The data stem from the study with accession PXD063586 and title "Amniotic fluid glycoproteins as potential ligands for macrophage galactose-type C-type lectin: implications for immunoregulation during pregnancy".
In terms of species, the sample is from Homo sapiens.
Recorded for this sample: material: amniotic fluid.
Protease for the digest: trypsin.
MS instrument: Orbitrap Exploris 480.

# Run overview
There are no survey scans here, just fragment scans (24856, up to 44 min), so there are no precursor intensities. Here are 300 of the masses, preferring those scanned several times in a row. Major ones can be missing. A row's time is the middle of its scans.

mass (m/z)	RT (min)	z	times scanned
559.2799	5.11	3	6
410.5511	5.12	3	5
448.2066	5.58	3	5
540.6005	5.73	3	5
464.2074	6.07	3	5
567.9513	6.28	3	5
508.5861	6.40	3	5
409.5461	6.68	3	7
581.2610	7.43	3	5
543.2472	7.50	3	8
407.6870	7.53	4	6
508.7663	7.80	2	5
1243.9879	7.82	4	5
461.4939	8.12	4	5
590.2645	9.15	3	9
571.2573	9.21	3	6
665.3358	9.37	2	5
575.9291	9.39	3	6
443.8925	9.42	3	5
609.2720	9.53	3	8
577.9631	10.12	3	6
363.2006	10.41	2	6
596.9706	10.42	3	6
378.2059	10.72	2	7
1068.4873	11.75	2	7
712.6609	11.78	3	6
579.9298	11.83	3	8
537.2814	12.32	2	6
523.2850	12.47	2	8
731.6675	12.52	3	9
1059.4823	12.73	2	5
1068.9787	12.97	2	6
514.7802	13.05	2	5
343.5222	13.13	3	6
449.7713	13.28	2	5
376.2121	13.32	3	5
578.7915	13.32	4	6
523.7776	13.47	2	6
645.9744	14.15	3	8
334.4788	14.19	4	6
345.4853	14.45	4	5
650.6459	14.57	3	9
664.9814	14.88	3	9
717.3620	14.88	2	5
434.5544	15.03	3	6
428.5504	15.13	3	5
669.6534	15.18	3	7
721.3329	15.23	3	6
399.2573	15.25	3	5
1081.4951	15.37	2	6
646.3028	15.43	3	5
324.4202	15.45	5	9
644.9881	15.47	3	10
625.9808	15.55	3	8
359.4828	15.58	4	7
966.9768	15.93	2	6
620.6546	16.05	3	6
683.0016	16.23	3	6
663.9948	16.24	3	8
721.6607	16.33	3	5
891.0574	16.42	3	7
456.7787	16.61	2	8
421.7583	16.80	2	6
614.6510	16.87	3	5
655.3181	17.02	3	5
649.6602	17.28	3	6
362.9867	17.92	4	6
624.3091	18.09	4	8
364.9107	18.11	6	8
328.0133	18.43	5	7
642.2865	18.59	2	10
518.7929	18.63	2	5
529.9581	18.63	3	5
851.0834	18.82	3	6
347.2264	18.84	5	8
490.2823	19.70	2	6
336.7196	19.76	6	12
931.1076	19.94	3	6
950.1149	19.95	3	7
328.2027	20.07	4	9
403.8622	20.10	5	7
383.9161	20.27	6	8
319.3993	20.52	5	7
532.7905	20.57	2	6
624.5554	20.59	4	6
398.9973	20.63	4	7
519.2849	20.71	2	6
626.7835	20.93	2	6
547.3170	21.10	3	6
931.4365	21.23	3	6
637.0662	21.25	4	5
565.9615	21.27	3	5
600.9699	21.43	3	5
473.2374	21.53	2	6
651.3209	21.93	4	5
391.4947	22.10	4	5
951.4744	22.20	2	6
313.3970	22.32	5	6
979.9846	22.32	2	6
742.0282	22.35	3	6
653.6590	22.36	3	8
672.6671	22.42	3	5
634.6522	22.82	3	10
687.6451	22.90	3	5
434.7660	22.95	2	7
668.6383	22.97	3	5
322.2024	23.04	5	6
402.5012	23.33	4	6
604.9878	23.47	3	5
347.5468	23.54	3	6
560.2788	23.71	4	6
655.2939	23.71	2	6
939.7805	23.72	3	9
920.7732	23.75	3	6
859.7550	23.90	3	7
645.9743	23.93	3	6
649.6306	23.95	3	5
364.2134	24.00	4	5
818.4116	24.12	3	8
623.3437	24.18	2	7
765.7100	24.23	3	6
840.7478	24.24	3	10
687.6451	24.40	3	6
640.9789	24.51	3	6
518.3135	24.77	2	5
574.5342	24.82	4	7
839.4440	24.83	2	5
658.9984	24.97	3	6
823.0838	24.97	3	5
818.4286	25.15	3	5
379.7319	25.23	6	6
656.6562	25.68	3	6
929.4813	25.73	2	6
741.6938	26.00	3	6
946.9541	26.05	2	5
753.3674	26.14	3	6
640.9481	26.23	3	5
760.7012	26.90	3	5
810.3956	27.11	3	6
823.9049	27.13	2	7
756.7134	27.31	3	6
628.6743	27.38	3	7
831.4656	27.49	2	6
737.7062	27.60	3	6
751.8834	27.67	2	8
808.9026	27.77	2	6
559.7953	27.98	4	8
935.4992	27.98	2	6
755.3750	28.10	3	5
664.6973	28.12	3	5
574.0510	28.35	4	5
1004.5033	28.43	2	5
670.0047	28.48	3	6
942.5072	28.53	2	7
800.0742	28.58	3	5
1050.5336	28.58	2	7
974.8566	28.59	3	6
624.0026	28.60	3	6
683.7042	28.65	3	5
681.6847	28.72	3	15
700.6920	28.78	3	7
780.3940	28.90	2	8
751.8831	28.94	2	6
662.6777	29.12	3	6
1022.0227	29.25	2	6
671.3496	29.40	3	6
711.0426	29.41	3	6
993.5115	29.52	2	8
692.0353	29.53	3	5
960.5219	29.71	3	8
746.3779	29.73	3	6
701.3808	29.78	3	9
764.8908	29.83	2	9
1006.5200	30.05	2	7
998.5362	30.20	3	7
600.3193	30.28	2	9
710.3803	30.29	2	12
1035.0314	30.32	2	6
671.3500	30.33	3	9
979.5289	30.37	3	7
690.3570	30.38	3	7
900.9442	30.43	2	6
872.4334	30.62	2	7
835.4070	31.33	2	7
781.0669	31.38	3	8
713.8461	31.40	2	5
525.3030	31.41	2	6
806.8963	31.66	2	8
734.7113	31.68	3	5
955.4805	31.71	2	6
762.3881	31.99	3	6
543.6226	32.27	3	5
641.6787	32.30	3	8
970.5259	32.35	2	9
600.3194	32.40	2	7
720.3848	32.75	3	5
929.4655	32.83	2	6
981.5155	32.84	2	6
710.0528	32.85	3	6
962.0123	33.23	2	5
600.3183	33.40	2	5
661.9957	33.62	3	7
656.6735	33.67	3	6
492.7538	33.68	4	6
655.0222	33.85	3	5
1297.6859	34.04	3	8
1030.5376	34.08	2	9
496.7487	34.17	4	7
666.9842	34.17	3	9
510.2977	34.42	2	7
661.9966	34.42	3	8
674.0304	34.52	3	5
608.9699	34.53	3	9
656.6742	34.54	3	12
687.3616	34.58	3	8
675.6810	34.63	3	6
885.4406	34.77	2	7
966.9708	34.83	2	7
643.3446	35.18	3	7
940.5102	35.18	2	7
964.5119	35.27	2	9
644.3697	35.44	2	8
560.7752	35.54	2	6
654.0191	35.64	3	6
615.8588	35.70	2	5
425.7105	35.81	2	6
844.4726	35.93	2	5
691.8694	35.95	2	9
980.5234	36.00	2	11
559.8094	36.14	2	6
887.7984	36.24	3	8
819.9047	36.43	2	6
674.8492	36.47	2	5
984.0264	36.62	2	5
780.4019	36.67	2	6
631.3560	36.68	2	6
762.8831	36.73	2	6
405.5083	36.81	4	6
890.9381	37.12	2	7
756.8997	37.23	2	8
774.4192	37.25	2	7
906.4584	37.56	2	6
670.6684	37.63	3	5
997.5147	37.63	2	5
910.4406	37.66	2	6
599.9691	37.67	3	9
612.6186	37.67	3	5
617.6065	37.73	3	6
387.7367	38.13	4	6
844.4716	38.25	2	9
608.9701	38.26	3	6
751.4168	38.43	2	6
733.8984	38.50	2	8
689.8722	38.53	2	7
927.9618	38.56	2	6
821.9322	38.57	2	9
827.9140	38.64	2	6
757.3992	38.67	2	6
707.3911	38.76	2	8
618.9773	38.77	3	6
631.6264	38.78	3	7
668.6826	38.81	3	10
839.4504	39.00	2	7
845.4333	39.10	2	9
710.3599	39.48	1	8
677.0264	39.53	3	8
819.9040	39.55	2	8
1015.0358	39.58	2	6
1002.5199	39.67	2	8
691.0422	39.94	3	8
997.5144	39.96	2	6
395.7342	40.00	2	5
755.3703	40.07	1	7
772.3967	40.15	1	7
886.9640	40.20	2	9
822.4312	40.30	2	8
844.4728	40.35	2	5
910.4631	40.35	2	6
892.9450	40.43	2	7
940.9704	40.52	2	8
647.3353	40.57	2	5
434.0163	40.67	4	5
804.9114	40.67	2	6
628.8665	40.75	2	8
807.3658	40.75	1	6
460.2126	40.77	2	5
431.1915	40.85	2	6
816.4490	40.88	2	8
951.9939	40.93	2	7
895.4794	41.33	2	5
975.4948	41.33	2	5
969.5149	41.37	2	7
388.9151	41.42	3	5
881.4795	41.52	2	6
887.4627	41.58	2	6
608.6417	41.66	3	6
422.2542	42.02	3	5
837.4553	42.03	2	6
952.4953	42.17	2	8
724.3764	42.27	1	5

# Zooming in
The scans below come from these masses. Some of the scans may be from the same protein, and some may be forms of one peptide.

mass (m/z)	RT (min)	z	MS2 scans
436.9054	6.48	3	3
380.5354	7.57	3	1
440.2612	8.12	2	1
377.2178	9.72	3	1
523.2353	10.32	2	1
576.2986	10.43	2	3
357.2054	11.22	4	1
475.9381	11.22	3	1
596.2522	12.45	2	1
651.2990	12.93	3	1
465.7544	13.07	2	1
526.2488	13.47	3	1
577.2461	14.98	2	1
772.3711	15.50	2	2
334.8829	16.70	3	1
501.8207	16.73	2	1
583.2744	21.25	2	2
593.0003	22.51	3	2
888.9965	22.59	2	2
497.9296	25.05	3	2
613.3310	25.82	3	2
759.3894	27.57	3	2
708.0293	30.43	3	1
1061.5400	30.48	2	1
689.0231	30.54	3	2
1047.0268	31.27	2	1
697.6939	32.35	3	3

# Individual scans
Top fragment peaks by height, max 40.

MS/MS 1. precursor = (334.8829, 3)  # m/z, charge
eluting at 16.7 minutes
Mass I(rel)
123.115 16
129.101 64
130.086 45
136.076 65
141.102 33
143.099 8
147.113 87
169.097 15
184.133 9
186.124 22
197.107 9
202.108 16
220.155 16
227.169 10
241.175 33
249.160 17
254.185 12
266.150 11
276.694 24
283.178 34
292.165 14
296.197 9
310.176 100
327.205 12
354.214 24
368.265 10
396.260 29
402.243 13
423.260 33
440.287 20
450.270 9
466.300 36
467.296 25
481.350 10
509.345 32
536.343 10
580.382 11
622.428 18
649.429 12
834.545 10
Suggested sequence: APK(+57.02)LLIYK - 0.90
Protein: Immunoglobulin kappa variable 1-5 (IGKV1-5, P01602)
Peak identities:
- 129.101: y1-H2O
- 130.086: y1-NH3
- 136.076: imm. Y
- 141.102: a2
- 147.113: y1
- 169.097: b2
- 283.178: int(PK(+57.02))
- 292.165: y2-H2O
- 310.176: y2
- 354.214: b3
- 396.260: int(PK(+57.02)L)
- 423.260: y3
- 450.270: b4-NH3
- 466.300: y7++
- 467.296: b4
- 509.345: int(PK(+57.02)LL)
- 536.343: y4
- 580.382: b5
- 622.428: int(PK(+57.02)LLI)
- 649.429: y5
- 834.545: y6

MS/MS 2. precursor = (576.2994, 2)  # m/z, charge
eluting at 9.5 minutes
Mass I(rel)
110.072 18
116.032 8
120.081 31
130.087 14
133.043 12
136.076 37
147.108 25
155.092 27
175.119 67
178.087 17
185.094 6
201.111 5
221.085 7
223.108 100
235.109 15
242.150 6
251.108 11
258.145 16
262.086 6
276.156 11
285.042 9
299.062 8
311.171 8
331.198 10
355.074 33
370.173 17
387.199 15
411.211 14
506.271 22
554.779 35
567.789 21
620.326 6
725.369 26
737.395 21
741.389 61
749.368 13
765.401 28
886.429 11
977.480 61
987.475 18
Suggested sequence: (+26.02)-NNRPSGIPDR - 0.35
Protein: Immunoglobulin lambda variable 3-19 (IGLV3-19, P01714), if the peptide is right
Peak identities:
- 175.119: y1
- 258.145: int(SGI)
- 370.173: y3-NH3
- 387.199: y3
- 411.211: b3
- 506.271: y9++
- 567.789: parent-NH3++
- 741.389: y7
- 765.401: b7
- 977.480: b9

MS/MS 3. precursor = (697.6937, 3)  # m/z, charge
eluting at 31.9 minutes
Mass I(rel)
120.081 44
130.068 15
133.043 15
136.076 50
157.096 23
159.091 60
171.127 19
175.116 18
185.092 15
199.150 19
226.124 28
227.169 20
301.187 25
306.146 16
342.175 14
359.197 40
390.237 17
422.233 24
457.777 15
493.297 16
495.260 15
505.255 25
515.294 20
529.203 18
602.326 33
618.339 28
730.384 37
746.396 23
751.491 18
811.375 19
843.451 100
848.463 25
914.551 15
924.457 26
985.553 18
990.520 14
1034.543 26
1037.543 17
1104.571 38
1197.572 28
Suggested sequence: (+26.02)-ASQSISSWLAWYQQKPGK - 0.35
Protein: Immunoglobulin kappa variable 1-5 (IGKV1-5, P01602), if the peptide is right
Peak identities:
- 136.076: imm. Y
- 157.096: a2
- 159.091: imm. W
- 185.092: b2
- 301.187: y3
- 495.260: b5-H2O
- 746.396: y12++
- 848.463: y7
- 1034.543: y8

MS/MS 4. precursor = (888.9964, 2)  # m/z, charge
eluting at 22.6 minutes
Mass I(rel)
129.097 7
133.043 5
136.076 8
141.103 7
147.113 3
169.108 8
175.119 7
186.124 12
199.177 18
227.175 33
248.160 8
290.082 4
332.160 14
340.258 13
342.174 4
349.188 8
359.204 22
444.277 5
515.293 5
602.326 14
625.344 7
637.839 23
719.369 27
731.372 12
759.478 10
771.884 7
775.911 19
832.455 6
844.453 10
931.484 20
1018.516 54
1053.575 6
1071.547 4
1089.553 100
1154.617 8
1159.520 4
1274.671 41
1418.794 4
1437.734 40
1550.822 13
Suggested sequence: LLIYK(+57.02)ASSLESGVPSR - 0.90
Protein: Immunoglobulin kappa variable 1-5 (IGKV1-5, P01602)
Peak identities:
- 136.076: imm. Y
- 175.119: y1
- 227.175: b2
- 340.258: b3
- 342.174: y3-NH3
- 349.188: int(YK(+57.02))
- 359.204: y3
- 515.293: y5
- 602.326: y6
- 637.839: y12++
- 719.369: y13++
- 731.372: y7
- 759.478: b6
- 775.911: y14++
- 832.455: y15++
- 844.453: y8
- 931.484: y9
- 1018.516: y10
- 1071.547: y11-H2O
- 1089.553: y11
- 1274.671: y12
- 1418.794: b13
- 1437.734: y13
- 1550.822: y14

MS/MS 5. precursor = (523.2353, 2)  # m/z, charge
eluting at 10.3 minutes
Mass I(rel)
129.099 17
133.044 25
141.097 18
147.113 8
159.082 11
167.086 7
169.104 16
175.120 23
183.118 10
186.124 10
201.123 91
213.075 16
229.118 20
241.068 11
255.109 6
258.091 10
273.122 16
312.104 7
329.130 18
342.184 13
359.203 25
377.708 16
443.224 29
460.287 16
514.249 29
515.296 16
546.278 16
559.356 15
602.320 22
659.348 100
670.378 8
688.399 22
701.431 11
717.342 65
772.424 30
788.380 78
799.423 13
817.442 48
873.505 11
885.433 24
Suggested sequence: C(+57.02)PAGNWANR - 0.99
Protein: Cysteine-rich secretory protein 3 (CRISP3, P54108)
Peak identities:
- 133.044: a1
- 175.120: y1
- 258.091: b2
- 329.130: b3
- 443.224: y8++
- 546.278: y4
- 717.342: y6
- 788.380: y7
- 885.433: y8

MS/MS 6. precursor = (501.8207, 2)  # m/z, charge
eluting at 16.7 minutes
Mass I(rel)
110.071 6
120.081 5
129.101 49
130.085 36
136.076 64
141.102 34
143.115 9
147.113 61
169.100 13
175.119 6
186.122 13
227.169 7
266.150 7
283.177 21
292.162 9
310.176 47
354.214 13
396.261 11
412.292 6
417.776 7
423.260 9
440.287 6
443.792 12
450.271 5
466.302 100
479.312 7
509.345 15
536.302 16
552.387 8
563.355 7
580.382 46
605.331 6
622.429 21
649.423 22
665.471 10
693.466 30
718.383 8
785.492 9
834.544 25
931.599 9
Same neutral mass as scan 1, in a different charge state and at about the same time. Recurring here: that scan's b3, b5, y1, y2, y3, y5, y6 and y7++.
Suggested sequence: APK(+57.02)LLIYK - 0.90
Protein: Immunoglobulin kappa variable 1-5 (IGKV1-5, P01602)
Peak identities:
- 129.101: y1-H2O
- 130.085: y1-NH3
- 136.076: imm. Y
- 141.102: a2
- 147.113: y1
- 169.100: b2
- 283.177: int(PK(+57.02))
- 310.176: y2
- 354.214: b3
- 396.261: int(PK(+57.02)L)
- 412.292: int(K(+57.02)LL)
- 417.776: y6++
- 423.260: y3
- 450.271: b4-NH3
- 466.302: y7++
- 509.345: int(PK(+57.02)LL)
- 552.387: a5
- 563.355: b5-NH3
- 580.382: b5
- 622.429: int(PK(+57.02)LLI)
- 649.423: y5
- 665.471: a6
- 693.466: b6
- 785.492: int(PK(+57.02)LLIY)
- 834.544: y6
- 931.599: y7

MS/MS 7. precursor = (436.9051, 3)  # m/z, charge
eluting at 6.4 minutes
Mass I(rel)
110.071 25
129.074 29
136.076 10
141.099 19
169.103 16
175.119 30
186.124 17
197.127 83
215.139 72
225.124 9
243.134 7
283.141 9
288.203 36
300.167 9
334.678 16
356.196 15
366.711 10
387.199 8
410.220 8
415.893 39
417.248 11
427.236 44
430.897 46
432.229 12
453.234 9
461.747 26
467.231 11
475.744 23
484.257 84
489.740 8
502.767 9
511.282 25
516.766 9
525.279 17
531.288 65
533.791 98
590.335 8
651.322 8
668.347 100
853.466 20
Suggested sequence: EIVNK(+57.02)HNELR - 0.90
Protein: Cysteine-rich secretory protein 3 (CRISP3, P54108) (or a close relative)
Peak identities:
- 110.071: imm. H
- 175.119: y1
- 215.139: a2
- 225.124: b2-H2O
- 243.134: b2
- 288.203: y2
- 300.167: int(NK(+57.02))
- 334.678: y5++
- 356.196: y8+++
- 417.248: y3
- 427.236: y6++
- 475.744: y7-NH3++
- 484.257: y7++
- 525.279: y8-NH3++
- 531.288: y4
- 533.791: y8++
- 590.335: y9++
- 651.322: y5-NH3
- 668.347: y5
- 853.466: y6

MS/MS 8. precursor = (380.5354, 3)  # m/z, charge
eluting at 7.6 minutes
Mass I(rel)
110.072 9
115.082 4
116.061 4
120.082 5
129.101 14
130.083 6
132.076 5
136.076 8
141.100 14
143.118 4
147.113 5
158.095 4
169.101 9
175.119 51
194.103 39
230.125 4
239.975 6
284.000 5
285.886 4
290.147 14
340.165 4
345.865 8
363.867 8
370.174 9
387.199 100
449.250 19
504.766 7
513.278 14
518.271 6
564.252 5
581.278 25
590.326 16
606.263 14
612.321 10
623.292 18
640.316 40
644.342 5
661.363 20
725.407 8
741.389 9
Suggested sequence: NNR(+14.02)PSGIPDR - 0.75
Protein: Immunoglobulin lambda variable 3-19 (IGLV3-19, P01714), if the peptide is right
Peak identities:
- 158.095: y1-NH3
- 175.119: y1
- 194.103: y3++
- 290.147: y2
- 370.174: y3-NH3
- 387.199: y3
- 504.766: y9-NH3++
- 513.278: y9++
- 612.321: a6
- 623.292: b6-NH3
- 640.316: b6
- 644.342: y6
- 741.389: y7

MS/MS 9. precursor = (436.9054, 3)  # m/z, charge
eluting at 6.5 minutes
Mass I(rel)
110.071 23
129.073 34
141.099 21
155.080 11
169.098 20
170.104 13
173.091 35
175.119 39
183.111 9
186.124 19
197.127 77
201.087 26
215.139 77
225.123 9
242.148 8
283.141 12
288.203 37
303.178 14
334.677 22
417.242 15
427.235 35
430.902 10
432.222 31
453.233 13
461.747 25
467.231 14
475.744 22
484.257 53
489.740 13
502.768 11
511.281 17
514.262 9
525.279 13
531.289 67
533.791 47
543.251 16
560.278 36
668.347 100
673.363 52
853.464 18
The same precursor as scan 7 and at about the same time. The peaks in common include scan 7's y3, y4, y5, y5++, y6, y6++, y7++ and y8++.
Suggested sequence: EIVNK(+57.02)HNELR - 0.90
Protein: Cysteine-rich secretory protein 3 (CRISP3, P54108) (or a close relative)
Peak identities:
- 110.071: imm. H
- 175.119: y1
- 215.139: a2
- 225.123: b2-H2O
- 288.203: y2
- 334.677: y5++
- 417.242: y3
- 427.235: y6++
- 430.902: parent-H2O+++
- 475.744: y7-NH3++
- 484.257: y7++
- 514.262: y4-NH3
- 525.279: y8-NH3++
- 531.289: y4
- 533.791: y8++
- 668.347: y5
- 853.464: y6

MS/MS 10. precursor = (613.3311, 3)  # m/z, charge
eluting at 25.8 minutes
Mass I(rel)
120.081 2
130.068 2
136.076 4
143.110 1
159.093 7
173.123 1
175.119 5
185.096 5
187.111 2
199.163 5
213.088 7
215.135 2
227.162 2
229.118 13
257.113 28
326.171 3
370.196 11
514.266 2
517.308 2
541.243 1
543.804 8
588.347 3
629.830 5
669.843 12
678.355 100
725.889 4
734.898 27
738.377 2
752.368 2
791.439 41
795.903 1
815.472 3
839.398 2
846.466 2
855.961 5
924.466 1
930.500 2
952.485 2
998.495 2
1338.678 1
Suggested sequence: (+26.02)-TELLPGDRDNLAIQTR - 0.80
Protein: Insulin-like growth factor-binding protein 7 (IGFBP7, Q16270), if the peptide is right
Peak identities:
- 175.119: y1
- 229.118: a2
- 257.113: b2
- 370.196: b3
- 517.308: y4
- 543.804: y9++
- 588.347: y5
- 629.830: y11++
- 669.843: y12-NH3++
- 678.355: y12++
- 725.889: y13-H2O++
- 734.898: y13++
- 791.439: y14++
- 815.472: y7
- 855.961: y15++
- 930.500: y8
- 1338.678: y12-NH3

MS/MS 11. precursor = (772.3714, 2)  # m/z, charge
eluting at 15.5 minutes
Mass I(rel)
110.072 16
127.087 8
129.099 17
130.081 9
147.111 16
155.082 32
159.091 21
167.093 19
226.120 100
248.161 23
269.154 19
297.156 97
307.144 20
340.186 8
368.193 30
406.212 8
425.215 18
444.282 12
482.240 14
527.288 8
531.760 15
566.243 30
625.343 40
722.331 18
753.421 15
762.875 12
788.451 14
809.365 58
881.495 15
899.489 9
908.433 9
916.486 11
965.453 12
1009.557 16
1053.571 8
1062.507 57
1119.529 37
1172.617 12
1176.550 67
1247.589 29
Suggested sequence: (+26.02)-AGAAAGGPGVSGVC(+57.02)VC(+57.02)K - 0.85
Protein: Insulin-like growth factor-binding protein 7 (IGFBP7, Q16270)
Peak identities:
- 127.087: a2
- 147.111: y1
- 155.082: b2
- 226.120: b3
- 297.156: b4
- 307.144: y2
- 368.193: b5
- 406.212: y3
- 425.215: b6
- 482.240: b7
- 531.760: y10++
- 566.243: y4
- 722.331: y6
- 809.365: y7
- 908.433: y8
- 965.453: y9
- 1062.507: y10
- 1119.529: y11
- 1176.550: y12
- 1247.589: y13

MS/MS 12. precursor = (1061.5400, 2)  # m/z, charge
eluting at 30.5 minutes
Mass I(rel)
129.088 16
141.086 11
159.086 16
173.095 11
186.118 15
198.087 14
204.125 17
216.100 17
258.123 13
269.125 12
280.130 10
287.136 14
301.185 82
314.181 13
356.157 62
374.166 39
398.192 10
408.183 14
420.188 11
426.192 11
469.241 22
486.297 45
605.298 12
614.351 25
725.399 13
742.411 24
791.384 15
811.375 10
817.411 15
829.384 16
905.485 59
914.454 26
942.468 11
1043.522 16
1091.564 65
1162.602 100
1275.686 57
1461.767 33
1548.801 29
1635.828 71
Suggested sequence: ASQSISSWLAWYQQK(+57.02)PGK - 0.90
Protein: Immunoglobulin kappa variable 1-5 (IGKV1-5, P01602)
Peak identities:
- 198.087: int(SQ-H2O)
- 216.100: int(SQ)
- 258.123: int(AW)
- 269.125: b3-H2O
- 287.136: b3
- 301.185: y3
- 314.181: int(QK(+57.02))
- 356.157: b4-H2O
- 374.166: b4
- 420.188: int(YQQ)
- 469.241: b5-H2O
- 486.297: y4
- 725.399: y6-NH3
- 742.411: y6
- 829.384: b8-H2O
- 905.485: y7
- 942.468: b9-H2O
- 1091.564: y8
- 1162.602: y9
- 1275.686: y10
- 1461.767: y11
- 1548.801: y12
- 1635.828: y13

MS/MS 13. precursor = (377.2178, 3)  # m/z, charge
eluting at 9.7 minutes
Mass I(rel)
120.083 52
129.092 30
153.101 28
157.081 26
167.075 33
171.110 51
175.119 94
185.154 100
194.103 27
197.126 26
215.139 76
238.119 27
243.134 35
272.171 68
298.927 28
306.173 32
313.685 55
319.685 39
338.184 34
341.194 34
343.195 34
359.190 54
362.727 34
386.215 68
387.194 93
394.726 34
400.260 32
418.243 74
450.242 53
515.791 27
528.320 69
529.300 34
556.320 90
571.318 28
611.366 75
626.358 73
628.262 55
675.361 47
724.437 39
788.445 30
Suggested sequence: VIEIM(+15.99)QKPR - 0.99
Protein: Matrilysin (MMP7, P09237)
Peak identities:
- 175.119: y1
- 272.171: y2
- 338.184: y5++
- 362.727: y6-CH4SO++
- 386.215: y6-NH3++
- 394.726: y6++
- 450.242: y7-H2O++
- 515.791: y8++
- 528.320: y4
- 611.366: y5-CH4SO
- 675.361: y5
- 788.445: y6

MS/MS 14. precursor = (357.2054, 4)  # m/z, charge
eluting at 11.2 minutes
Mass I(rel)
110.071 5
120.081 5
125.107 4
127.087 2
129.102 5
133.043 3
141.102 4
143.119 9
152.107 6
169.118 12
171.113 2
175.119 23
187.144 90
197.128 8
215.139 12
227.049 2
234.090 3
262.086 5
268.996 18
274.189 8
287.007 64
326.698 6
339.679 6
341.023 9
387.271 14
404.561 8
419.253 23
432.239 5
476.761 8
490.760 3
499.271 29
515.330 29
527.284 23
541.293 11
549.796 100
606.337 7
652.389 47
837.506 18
Suggested sequence: LTLTC(+57.02)K(+57.02)HQLVR - 0.90
Protein: Cysteine-rich secretory protein 3 (CRISP3, P54108)
Peak identities:
- 110.071: imm. H
- 133.043: imm. C(cam)
- 175.119: y1
- 187.144: a2
- 197.128: b2-H2O
- 215.139: b2
- 234.090: int(TC(+57.02)-CO)
- 262.086: int(TC(+57.02))
- 274.189: y2
- 326.698: y5++
- 387.271: y3
- 404.561: y9+++
- 419.253: y6++
- 490.760: y7-NH3++
- 499.271: y7++
- 515.330: y4
- 549.796: y8++
- 606.337: y9++
- 652.389: y5
- 837.506: y6

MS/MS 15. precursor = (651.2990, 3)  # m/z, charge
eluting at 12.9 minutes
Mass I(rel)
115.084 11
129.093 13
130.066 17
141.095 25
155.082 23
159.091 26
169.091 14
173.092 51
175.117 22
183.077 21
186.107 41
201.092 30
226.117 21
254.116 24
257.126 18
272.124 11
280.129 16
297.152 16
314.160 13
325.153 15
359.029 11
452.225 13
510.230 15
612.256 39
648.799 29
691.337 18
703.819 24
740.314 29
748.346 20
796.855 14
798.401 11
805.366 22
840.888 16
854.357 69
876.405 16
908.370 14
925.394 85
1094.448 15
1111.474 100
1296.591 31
Suggested sequence: EAAANAQK(+57.02)WANQC(+57.02)NYR - 0.90
Protein: Cysteine-rich secretory protein 3 (CRISP3, P54108)
Peak identities:
- 159.091: imm. W
- 173.092: a2
- 175.117: y1
- 183.077: b2-H2O
- 254.116: b3-H2O
- 257.126: int(AAN)
- 272.124: b3
- 325.153: b4-H2O
- 452.225: y3
- 510.230: b6-H2O
- 612.256: y4
- 648.799: y9++
- 740.314: y5
- 748.346: y11++
- 796.855: y12-NH3++
- 805.366: y12++
- 840.888: y13++
- 854.357: y6
- 876.405: y14++
- 908.370: y7-NH3
- 925.394: y7
- 1094.448: y8-NH3
- 1111.474: y8
- 1296.591: y9

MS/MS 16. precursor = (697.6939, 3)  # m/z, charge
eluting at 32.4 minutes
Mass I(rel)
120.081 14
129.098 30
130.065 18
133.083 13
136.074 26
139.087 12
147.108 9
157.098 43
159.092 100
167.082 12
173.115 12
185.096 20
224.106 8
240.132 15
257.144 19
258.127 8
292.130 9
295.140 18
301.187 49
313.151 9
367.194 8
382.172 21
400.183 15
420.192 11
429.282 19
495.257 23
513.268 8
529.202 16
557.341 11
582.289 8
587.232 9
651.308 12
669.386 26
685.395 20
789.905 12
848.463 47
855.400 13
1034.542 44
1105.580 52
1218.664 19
Suggested sequence: (+26.02)-ASQSISSWLAWYQQKPGK - 0.90
Protein: Immunoglobulin kappa variable 1-5 (IGKV1-5, P01602)
Peak identities:
- 136.074: imm. Y
- 157.098: a2
- 159.092: imm. W
- 167.082: b2-H2O
- 292.130: int(YQ)
- 295.140: b3-H2O
- 301.187: y3
- 313.151: b3
- 382.172: b4-H2O
- 400.183: b4
- 429.282: y4
- 495.257: b5-H2O
- 513.268: b5
- 557.341: y5
- 582.289: b6-H2O
- 685.395: y6
- 789.905: y13++
- 848.463: y7
- 855.400: b8-H2O
- 1034.542: y8
- 1105.580: y9
- 1218.664: y10

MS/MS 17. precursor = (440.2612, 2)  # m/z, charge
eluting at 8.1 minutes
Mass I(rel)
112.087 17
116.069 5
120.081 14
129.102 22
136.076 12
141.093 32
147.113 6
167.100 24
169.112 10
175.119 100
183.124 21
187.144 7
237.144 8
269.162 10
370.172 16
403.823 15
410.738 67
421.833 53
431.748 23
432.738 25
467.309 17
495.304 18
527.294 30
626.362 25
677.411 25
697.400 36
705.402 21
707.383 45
Suggested sequence: (+26.02)-RAVSPPAR - 0.90
Protein: Cysteine-rich secretory protein 3 (CRISP3, P54108)
Peak identities:
- 112.087: imm. R-NH3
- 175.119: y1
- 183.124: b1
- 269.162: b5++
- 431.748: parent-NH3++
- 527.294: y5
- 626.362: y6
- 677.411: a7
- 697.400: y7
- 705.402: b7

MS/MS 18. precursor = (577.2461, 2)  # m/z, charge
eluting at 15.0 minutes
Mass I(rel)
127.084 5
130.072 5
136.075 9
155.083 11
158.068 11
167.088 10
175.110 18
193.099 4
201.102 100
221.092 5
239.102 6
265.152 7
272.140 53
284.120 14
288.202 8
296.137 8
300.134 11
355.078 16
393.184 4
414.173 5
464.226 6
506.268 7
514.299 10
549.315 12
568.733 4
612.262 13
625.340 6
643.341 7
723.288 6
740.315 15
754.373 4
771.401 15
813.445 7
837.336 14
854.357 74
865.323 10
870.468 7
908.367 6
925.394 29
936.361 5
Compared with scan 15, this peptide measures about 798.40 Da lighter. The peaks in common include scan 15's y5, y6 and y7.
Suggested sequence: (+42.01)-WANQC(+57.02)NYR - 0.90
Protein: Cysteine-rich secretory protein 3 (CRISP3, P54108)
Peak identities:
- 136.075: imm. Y
- 201.102: a1
- 272.140: a2
- 300.134: b2
- 414.173: b3
- 568.733: parent-NH3++
- 723.288: y5-NH3
- 740.315: y5
- 837.336: y6-NH3
- 854.357: y6
- 908.367: y7-NH3
- 925.394: y7

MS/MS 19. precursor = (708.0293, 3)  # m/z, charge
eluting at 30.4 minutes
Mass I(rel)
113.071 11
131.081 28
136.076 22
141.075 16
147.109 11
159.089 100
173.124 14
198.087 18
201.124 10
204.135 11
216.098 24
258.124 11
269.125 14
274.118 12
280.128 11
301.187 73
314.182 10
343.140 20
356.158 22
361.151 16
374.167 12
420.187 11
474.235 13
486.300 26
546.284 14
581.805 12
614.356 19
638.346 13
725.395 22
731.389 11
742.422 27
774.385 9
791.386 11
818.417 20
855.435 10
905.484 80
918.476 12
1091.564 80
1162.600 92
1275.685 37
Same neutral mass as scan 12, in a different charge state and at about the same time. Recurring here: that scan's b4, y3, y4, y6, y7, y8, y9 and y10.
Suggested sequence: ASQSISSWLAWYQQK(+57.02)PGK - 0.90
Protein: Immunoglobulin kappa variable 1-5 (IGKV1-5, P01602)
Peak identities:
- 131.081: a2
- 136.076: imm. Y
- 159.089: imm. W
- 198.087: int(SQ-H2O)
- 201.124: int(SI)
- 204.135: y2
- 216.098: int(SQ)
- 258.124: int(AW)
- 269.125: b3-H2O
- 274.118: int(SW)
- 301.187: y3
- 314.182: int(QK(+57.02))
- 343.140: int(SSW-H2O)
- 356.158: b4-H2O
- 361.151: int(SSW)
- 374.167: b4
- 420.187: int(YQQ)
- 474.235: int(ISSW)
- 486.300: y4
- 546.284: y8++
- 581.805: y9++
- 614.356: y5
- 638.346: y10++
- 725.395: y6-NH3
- 731.389: y11++
- 742.422: y6
- 818.417: y13++
- 905.484: y7
- 918.476: y15++
- 1091.564: y8
- 1162.600: y9
- 1275.685: y10

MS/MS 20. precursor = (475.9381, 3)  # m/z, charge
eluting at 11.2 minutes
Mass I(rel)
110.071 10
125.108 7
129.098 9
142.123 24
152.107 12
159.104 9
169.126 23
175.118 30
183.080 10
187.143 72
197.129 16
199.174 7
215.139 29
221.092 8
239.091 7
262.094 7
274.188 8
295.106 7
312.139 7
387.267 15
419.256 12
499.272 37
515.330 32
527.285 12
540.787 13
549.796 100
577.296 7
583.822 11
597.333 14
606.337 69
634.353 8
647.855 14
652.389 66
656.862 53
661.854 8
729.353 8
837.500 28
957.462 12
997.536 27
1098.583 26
Same neutral mass as scan 14, at another charge and at about the same time. The peaks in common include that scan's y3, y4, y5, y6, y6++, y7++, y8++ and y9++.
Suggested sequence: LTLTC(+57.02)K(+57.02)HQLVR - 0.90
Protein: Cysteine-rich secretory protein 3 (CRISP3, P54108)
Peak identities:
- 110.071: imm. H
- 175.118: y1
- 187.143: a2
- 197.129: b2-H2O
- 215.139: b2
- 274.188: y2
- 387.267: y3
- 419.256: y6++
- 499.272: y7++
- 515.330: y4
- 540.787: y8-H2O++
- 549.796: y8++
- 597.333: y9-H2O++
- 606.337: y9++
- 647.855: y10-H2O++
- 652.389: y5
- 656.862: y10++
- 837.500: y6
- 997.536: y7
- 1098.583: y8

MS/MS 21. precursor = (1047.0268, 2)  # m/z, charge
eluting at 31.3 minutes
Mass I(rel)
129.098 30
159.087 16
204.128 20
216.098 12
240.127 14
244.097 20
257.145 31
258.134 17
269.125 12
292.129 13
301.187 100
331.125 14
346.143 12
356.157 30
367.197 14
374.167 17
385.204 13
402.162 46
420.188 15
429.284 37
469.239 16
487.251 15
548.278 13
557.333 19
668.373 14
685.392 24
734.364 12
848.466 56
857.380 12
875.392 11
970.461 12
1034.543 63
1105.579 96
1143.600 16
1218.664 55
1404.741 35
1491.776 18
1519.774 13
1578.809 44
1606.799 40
Against scan 12, this peptide measures about 29.03 Da lighter. Shared peaks include that scan's b4 and y3. Shifted by that mass: scan 12's y13 to 1606.799.
Suggested sequence: ASQSIS(+27.99)SWLAWYQQKPGK - 0.50; ASQSISS(+27.99)WLAWYQQKPGK - 0.35
Positional isomers that this scan does not fully resolve.
Protein: Immunoglobulin kappa variable 1-5 (IGKV1-5, P01602)
Peak identities, assuming the first:
- 216.098: int(SQ)
- 269.125: b3-H2O
- 292.129: int(YQ)
- 301.187: y3
- 356.157: b4-H2O
- 374.167: b4
- 420.188: int(YQQ)
- 429.284: y4
- 469.239: b5-H2O
- 487.251: b5
- 668.373: y6-NH3
- 848.466: y7
- 857.380: b8-H2O
- 875.392: b8
- 970.461: b9-H2O
- 1034.543: y8
- 1105.579: y9
- 1218.664: y10
- 1404.741: y11
- 1491.776: y12
- 1606.799: y13

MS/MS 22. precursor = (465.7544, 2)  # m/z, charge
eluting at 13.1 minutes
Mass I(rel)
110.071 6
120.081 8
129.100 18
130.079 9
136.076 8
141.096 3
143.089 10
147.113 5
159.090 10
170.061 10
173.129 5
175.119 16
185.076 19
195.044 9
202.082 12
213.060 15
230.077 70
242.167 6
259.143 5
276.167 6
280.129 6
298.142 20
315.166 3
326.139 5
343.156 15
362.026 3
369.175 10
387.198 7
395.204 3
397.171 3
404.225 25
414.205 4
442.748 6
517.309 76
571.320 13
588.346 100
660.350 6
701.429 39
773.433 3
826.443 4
Suggested sequence: DNLAIQTR - 0.99
Protein: Insulin-like growth factor-binding protein 7 (IGFBP7, Q16270)
Peak identities:
- 175.119: y1
- 202.082: a2
- 230.077: b2
- 259.143: y2-NH3
- 276.167: y2
- 315.166: a3
- 387.198: y3-NH3
- 397.171: b4-NH3
- 404.225: y3
- 517.309: y4
- 571.320: y5-NH3
- 588.346: y5
- 701.429: y6

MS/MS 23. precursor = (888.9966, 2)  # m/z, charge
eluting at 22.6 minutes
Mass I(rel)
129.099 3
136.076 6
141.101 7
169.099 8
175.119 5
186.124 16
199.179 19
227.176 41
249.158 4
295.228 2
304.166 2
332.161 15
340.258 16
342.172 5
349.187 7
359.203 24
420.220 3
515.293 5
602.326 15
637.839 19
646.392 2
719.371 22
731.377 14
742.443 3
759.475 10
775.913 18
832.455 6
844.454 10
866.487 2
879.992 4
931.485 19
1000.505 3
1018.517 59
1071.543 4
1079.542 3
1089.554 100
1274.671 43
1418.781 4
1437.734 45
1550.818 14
The same precursor as scan 4 and at about the same time. Recurring here: scan 4's y11, y12, y12++, y13, y13++, y14, y14++ and y15++.
Suggested sequence: LLIYK(+57.02)ASSLESGVPSR - 0.90
Protein: Immunoglobulin kappa variable 1-5 (IGKV1-5, P01602)
Peak identities:
- 136.076: imm. Y
- 175.119: y1
- 199.179: a2
- 227.176: b2
- 340.258: b3
- 349.187: int(YK(+57.02))
- 359.203: y3
- 515.293: y5
- 602.326: y6
- 637.839: y12++
- 719.371: y13++
- 742.443: b6-NH3
- 759.475: b6
- 775.913: y14++
- 832.455: y15++
- 844.454: y8
- 879.992: parent-H2O++
- 931.485: y9
- 1000.505: y10-H2O
- 1018.517: y10
- 1071.543: y11-H2O
- 1089.554: y11
- 1274.671: y12
- 1418.781: b13
- 1437.734: y13
- 1550.818: y14

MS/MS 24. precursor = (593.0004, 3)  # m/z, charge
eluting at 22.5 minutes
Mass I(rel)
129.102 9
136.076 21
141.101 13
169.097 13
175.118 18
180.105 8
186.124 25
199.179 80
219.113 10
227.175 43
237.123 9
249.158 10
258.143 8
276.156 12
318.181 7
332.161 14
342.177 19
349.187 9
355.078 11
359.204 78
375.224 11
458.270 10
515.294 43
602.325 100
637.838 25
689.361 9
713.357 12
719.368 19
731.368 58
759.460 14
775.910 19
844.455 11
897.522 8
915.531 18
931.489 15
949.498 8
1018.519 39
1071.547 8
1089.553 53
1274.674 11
Same neutral mass as scan 23, in a different charge state and at about the same time. Recurring here: that scan's y8, y9, y10, y11, y12, y12++, y13++ and y14++.
Suggested sequence: LLIYK(+57.02)ASSLESGVPSR - 0.90
Protein: Immunoglobulin kappa variable 1-5 (IGKV1-5, P01602)
Peak identities:
- 136.076: imm. Y
- 175.118: y1
- 180.105: y3++
- 199.179: a2
- 227.175: b2
- 342.177: y3-NH3
- 349.187: int(YK(+57.02))
- 359.204: y3
- 458.270: y4
- 515.294: y5
- 602.325: y6
- 637.838: y12++
- 713.357: y7-H2O
- 719.368: y13++
- 731.368: y7
- 775.910: y14++
- 844.455: y8
- 915.531: b8-H2O
- 931.489: y9
- 1018.519: y10
- 1071.547: y11-H2O
- 1089.553: y11
- 1274.674: y12

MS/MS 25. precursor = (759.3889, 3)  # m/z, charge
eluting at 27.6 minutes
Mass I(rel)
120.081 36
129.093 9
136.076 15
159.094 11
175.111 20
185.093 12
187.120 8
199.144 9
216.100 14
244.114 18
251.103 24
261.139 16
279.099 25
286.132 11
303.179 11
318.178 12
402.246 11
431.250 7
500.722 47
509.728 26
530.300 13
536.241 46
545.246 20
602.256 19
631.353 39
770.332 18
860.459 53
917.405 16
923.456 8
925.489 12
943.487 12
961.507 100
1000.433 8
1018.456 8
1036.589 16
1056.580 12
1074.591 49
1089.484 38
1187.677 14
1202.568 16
Suggested sequence: NEDKDPAFTALLTTQTQVQR - 0.99
Protein: Cysteine-rich secretory protein 3 (CRISP3, P54108)
Peak identities:
- 120.081: imm. F
- 216.100: a2
- 244.114: b4++
- 303.179: y2
- 402.246: y3
- 500.722: b9-H2O++
- 509.728: b9++
- 530.300: y4
- 536.241: b10-H2O++
- 545.246: b10++
- 631.353: y5
- 770.332: b7
- 860.459: y7
- 917.405: b8
- 961.507: y8
- 1000.433: b9-H2O
- 1018.456: b9
- 1056.580: y9-H2O
- 1074.591: y9
- 1089.484: b10
- 1187.677: y10
- 1202.568: b11

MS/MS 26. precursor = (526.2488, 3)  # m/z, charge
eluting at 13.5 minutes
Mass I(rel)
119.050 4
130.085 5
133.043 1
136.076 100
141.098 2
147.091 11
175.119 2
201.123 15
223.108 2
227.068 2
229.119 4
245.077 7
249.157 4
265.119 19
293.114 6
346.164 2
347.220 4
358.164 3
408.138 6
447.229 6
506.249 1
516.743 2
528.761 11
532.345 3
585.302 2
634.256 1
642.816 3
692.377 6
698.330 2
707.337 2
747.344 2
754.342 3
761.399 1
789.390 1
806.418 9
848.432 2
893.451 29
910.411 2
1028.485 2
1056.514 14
Suggested sequence: YEDLYSNC(+57.02)K(+57.02)SLK - 0.70
Protein: Cysteine-rich secretory protein 3 (CRISP3, P54108), if the peptide is right
Peak identities:
- 130.085: y1-NH3
- 133.043: imm. C(cam)
- 136.076: imm. Y
- 201.123: int(SL)
- 227.068: int(ED-H2O)
- 229.119: int(DL)
- 245.077: int(ED)
- 265.119: a2
- 293.114: b2
- 358.164: int(EDL)
- 408.138: b3
- 447.229: y7++
- 528.761: y8++
- 532.345: y4
- 585.302: y9++
- 642.816: y10++
- 692.377: y5
- 698.330: y11-H2O++
- 707.337: y11++
- 789.390: y6-NH3
- 806.418: y6
- 893.451: y7
- 1056.514: y8

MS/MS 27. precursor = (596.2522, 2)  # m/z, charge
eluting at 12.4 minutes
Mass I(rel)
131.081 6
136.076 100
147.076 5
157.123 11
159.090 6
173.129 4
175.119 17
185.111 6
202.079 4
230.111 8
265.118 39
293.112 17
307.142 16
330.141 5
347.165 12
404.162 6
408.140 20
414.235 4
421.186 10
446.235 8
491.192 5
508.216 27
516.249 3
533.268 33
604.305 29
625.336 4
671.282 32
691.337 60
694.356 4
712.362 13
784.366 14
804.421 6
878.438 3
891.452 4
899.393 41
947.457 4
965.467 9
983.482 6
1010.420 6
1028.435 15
Suggested sequence: YEDLYSNC(+57.02)K - 0.99
Protein: Cysteine-rich secretory protein 3 (CRISP3, P54108)
Peak identities:
- 136.076: imm. Y
- 265.118: a2
- 293.112: b2
- 307.142: y2
- 404.162: y3-NH3
- 408.140: b3
- 421.186: y3
- 491.192: y4-NH3
- 508.216: y4
- 671.282: y5
- 784.366: y6
- 899.393: y7
- 1010.420: y8-H2O
- 1028.435: y8

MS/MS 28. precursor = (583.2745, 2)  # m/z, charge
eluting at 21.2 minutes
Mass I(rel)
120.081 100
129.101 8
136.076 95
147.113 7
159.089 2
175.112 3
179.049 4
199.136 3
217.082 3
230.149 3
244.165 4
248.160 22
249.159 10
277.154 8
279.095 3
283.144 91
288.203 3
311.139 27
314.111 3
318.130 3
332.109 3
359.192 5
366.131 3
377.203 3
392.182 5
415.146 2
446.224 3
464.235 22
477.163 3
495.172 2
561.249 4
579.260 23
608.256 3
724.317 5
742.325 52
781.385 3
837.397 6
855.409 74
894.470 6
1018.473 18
Suggested sequence: FYLYDSETK - 0.99
Protein: Matrilysin (MMP7, P09237)
Peak identities:
- 120.081: imm. F
- 129.101: y1-H2O
- 136.076: imm. Y
- 147.113: y1
- 217.082: int(SE)
- 230.149: y2-H2O
- 248.160: y2
- 249.159: int(YL-CO)
- 277.154: int(YL)
- 279.095: int(YD)
- 283.144: a2
- 311.139: b2
- 318.130: int(SET)
- 332.109: int(DSE)
- 359.192: y3-H2O
- 366.131: int(YDS)
- 377.203: y3
- 392.182: int(LYD)
- 446.224: y4-H2O
- 464.235: y4
- 495.172: int(YDSE)
- 561.249: y5-H2O
- 579.260: y5
- 724.317: y6-H2O
- 742.325: y6
- 837.397: y7-H2O
- 855.409: y7
- 1018.473: y8

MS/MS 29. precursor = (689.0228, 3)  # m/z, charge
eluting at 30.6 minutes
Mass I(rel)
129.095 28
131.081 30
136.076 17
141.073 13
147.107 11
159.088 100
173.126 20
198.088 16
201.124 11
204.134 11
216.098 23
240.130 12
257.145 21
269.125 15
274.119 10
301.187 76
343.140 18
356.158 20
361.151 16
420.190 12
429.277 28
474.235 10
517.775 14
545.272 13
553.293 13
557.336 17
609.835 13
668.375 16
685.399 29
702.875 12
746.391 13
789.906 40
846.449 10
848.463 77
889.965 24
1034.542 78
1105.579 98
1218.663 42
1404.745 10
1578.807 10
Relative to scan 12, this peptide measures about 57.02 Da lighter. Shared peaks include that scan's y3. Moved by the same mass: scan 12's y6 to 685.399, y7 to 848.463, y8 to 1034.542, y9 to 1105.579, y10 to 1218.663.
Suggested sequence: ASQSISSWLAWYQQKPGK - 0.99
Protein: Immunoglobulin kappa variable 1-5 (IGKV1-5, P01602)
Peak identities:
- 131.081: a2
- 136.076: imm. Y
- 198.088: int(SQ-H2O)
- 201.124: int(SI)
- 204.134: y2
- 216.098: int(SQ)
- 269.125: b3-H2O
- 274.119: int(SW)
- 301.187: y3
- 343.140: int(SSW-H2O)
- 356.158: b4-H2O
- 361.151: int(SSW)
- 420.190: int(YQQ)
- 474.235: int(ISSW)
- 517.775: y8++
- 553.293: y9++
- 557.336: y5
- 609.835: y10++
- 668.375: y6-NH3
- 685.399: y6
- 702.875: y11++
- 746.391: y12++
- 789.906: y13++
- 846.449: y14++
- 848.463: y7
- 889.965: y15++
- 1034.542: y8
- 1105.579: y9
- 1218.663: y10
- 1404.745: y11
- 1578.807: y13

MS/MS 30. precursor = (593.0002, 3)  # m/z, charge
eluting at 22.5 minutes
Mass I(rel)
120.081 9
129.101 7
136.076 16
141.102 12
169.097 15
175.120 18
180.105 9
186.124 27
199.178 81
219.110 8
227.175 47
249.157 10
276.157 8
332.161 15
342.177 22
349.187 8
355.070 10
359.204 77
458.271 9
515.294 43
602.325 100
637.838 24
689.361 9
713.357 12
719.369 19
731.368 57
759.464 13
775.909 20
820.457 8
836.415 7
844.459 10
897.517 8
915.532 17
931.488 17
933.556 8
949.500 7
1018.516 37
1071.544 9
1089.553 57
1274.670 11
The same neutral mass as scan 23, at another charge and at about the same time. The peaks in common include scan 23's y8, y9, y10, y11, y12, y12++, y13++ and y14++.
Suggested sequence: LLIYK(+57.02)ASSLESGVPSR - 0.90
Protein: Immunoglobulin kappa variable 1-5 (IGKV1-5, P01602)
Peak identities:
- 136.076: imm. Y
- 175.120: y1
- 180.105: y3++
- 199.178: a2
- 227.175: b2
- 342.177: y3-NH3
- 349.187: int(YK(+57.02))
- 359.204: y3
- 458.271: y4
- 515.294: y5
- 602.325: y6
- 637.838: y12++
- 713.357: y7-H2O
- 719.369: y13++
- 731.368: y7
- 775.909: y14++
- 844.459: y8
- 915.532: b8-H2O
- 931.488: y9
- 1018.516: y10
- 1071.544: y11-H2O
- 1089.553: y11
- 1274.670: y12

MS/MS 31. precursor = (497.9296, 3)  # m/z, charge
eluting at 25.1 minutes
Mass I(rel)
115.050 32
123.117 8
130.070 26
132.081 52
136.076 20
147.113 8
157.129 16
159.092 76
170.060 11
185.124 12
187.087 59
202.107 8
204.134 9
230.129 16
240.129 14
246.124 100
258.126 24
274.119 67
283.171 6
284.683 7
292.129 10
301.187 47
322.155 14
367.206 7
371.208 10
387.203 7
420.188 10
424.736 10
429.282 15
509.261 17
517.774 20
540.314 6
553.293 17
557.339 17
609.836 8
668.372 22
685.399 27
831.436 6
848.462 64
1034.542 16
Compared with scan 29, the neutral mass is about 573.28 Da lighter. Recurring here: scan 29's y3, y5, y6, y7, y8, y8++, y9++ and y10++.
Suggested sequence: SWLAWYQQKPGK - 0.99
Protein: Immunoglobulin kappa variable 1-5 (IGKV1-5, P01602) (or a close relative)
Peak identities:
- 136.076: imm. Y
- 147.113: y1
- 159.092: imm. W
- 204.134: y2
- 230.129: int(AW-CO)
- 246.124: a2
- 258.126: int(AW)
- 274.119: b2
- 292.129: int(YQ)
- 301.187: y3
- 371.208: int(WLA)
- 387.203: b3
- 420.188: int(YQQ)
- 424.736: y7++
- 429.282: y4
- 509.261: y8-NH3++
- 517.774: y8++
- 540.314: y5-NH3
- 553.293: y9++
- 557.339: y5
- 609.836: y10++
- 668.372: y6-NH3
- 685.399: y6
- 831.436: y7-NH3
- 848.462: y7
- 1034.542: y8

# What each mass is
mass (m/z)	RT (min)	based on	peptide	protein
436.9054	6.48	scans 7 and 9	EIVNK(+57.02)HNELR	CRISP3 (or a close relative)
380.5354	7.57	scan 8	NNR(+14.02)PSGIPDR (uncertain)	IGLV3-19, if the peptide is right
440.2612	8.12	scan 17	(+26.02)-RAVSPPAR	CRISP3
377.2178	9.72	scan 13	VIEIM(+15.99)QKPR	MMP7
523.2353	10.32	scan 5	C(+57.02)PAGNWANR	CRISP3
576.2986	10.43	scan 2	(+26.02)-NNRPSGIPDR (only a guess)	IGLV3-19, if the peptide is right
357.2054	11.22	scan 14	LTLTC(+57.02)K(+57.02)HQLVR	CRISP3
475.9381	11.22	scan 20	LTLTC(+57.02)K(+57.02)HQLVR	CRISP3
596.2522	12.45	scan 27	YEDLYSNC(+57.02)K	CRISP3
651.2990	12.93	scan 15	EAAANAQK(+57.02)WANQC(+57.02)NYR	CRISP3
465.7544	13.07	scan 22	DNLAIQTR	IGFBP7
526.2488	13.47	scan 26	YEDLYSNC(+57.02)K(+57.02)SLK (uncertain)	CRISP3, if the peptide is right
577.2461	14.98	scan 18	(+42.01)-WANQC(+57.02)NYR	CRISP3
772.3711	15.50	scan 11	(+26.02)-AGAAAGGPGVSGVC(+57.02)VC(+57.02)K	IGFBP7
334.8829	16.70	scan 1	APK(+57.02)LLIYK	IGKV1-5
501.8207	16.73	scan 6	APK(+57.02)LLIYK	IGKV1-5
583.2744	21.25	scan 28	FYLYDSETK	MMP7
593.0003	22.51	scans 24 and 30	LLIYK(+57.02)ASSLESGVPSR	IGKV1-5
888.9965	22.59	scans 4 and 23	LLIYK(+57.02)ASSLESGVPSR	IGKV1-5
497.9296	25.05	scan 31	SWLAWYQQKPGK	IGKV1-5 (or a close relative)
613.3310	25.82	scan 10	(+26.02)-TELLPGDRDNLAIQTR (uncertain)	IGFBP7, if the peptide is right
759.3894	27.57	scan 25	NEDKDPAFTALLTTQTQVQR	CRISP3
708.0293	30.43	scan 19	ASQSISSWLAWYQQK(+57.02)PGK	IGKV1-5
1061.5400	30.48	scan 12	ASQSISSWLAWYQQK(+57.02)PGK	IGKV1-5
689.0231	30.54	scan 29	ASQSISSWLAWYQQKPGK	IGKV1-5
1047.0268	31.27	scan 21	ASQSIS(+27.99)SWLAWYQQKPGK (site uncertain)	IGKV1-5
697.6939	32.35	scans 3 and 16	(+26.02)-ASQSISSWLAWYQQKPGK	IGKV1-5

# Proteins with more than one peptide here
- Scans 1, 4, 6, 12, 16, 19, 21, 23, 24, 29, 30 and 31: 4 peptides of Immunoglobulin kappa variable 1-5 (IGKV1-5, P01602). These scans cover residues 47-83 of its 117 residues. 1 of the peptides could also come from a close relative. Scan 3 may belong here too.
- Scans 5, 7, 9, 14, 15, 17, 18, 20, 25 and 27: 8 peptides of Cysteine-rich secretory protein 3 (CRISP3, P54108). These scans cover residues 21-58, 68-83, 172-180, 209-217 and 221-231 of its 245 residues. 1 of the peptides could also come from a close relative. Scan 26 may belong here too.
- Scans 11 and 22: 2 peptides of Insulin-like growth factor-binding protein 7 (IGFBP7, Q16270). These scans cover residues 98-114 and 214-221 of its 282 residues. Scan 10 may belong here too.
- Scans 13 and 28: 2 peptides of Matrilysin (MMP7, P09237). These scans cover residues 42-50 and 78-86 of its 267 residues.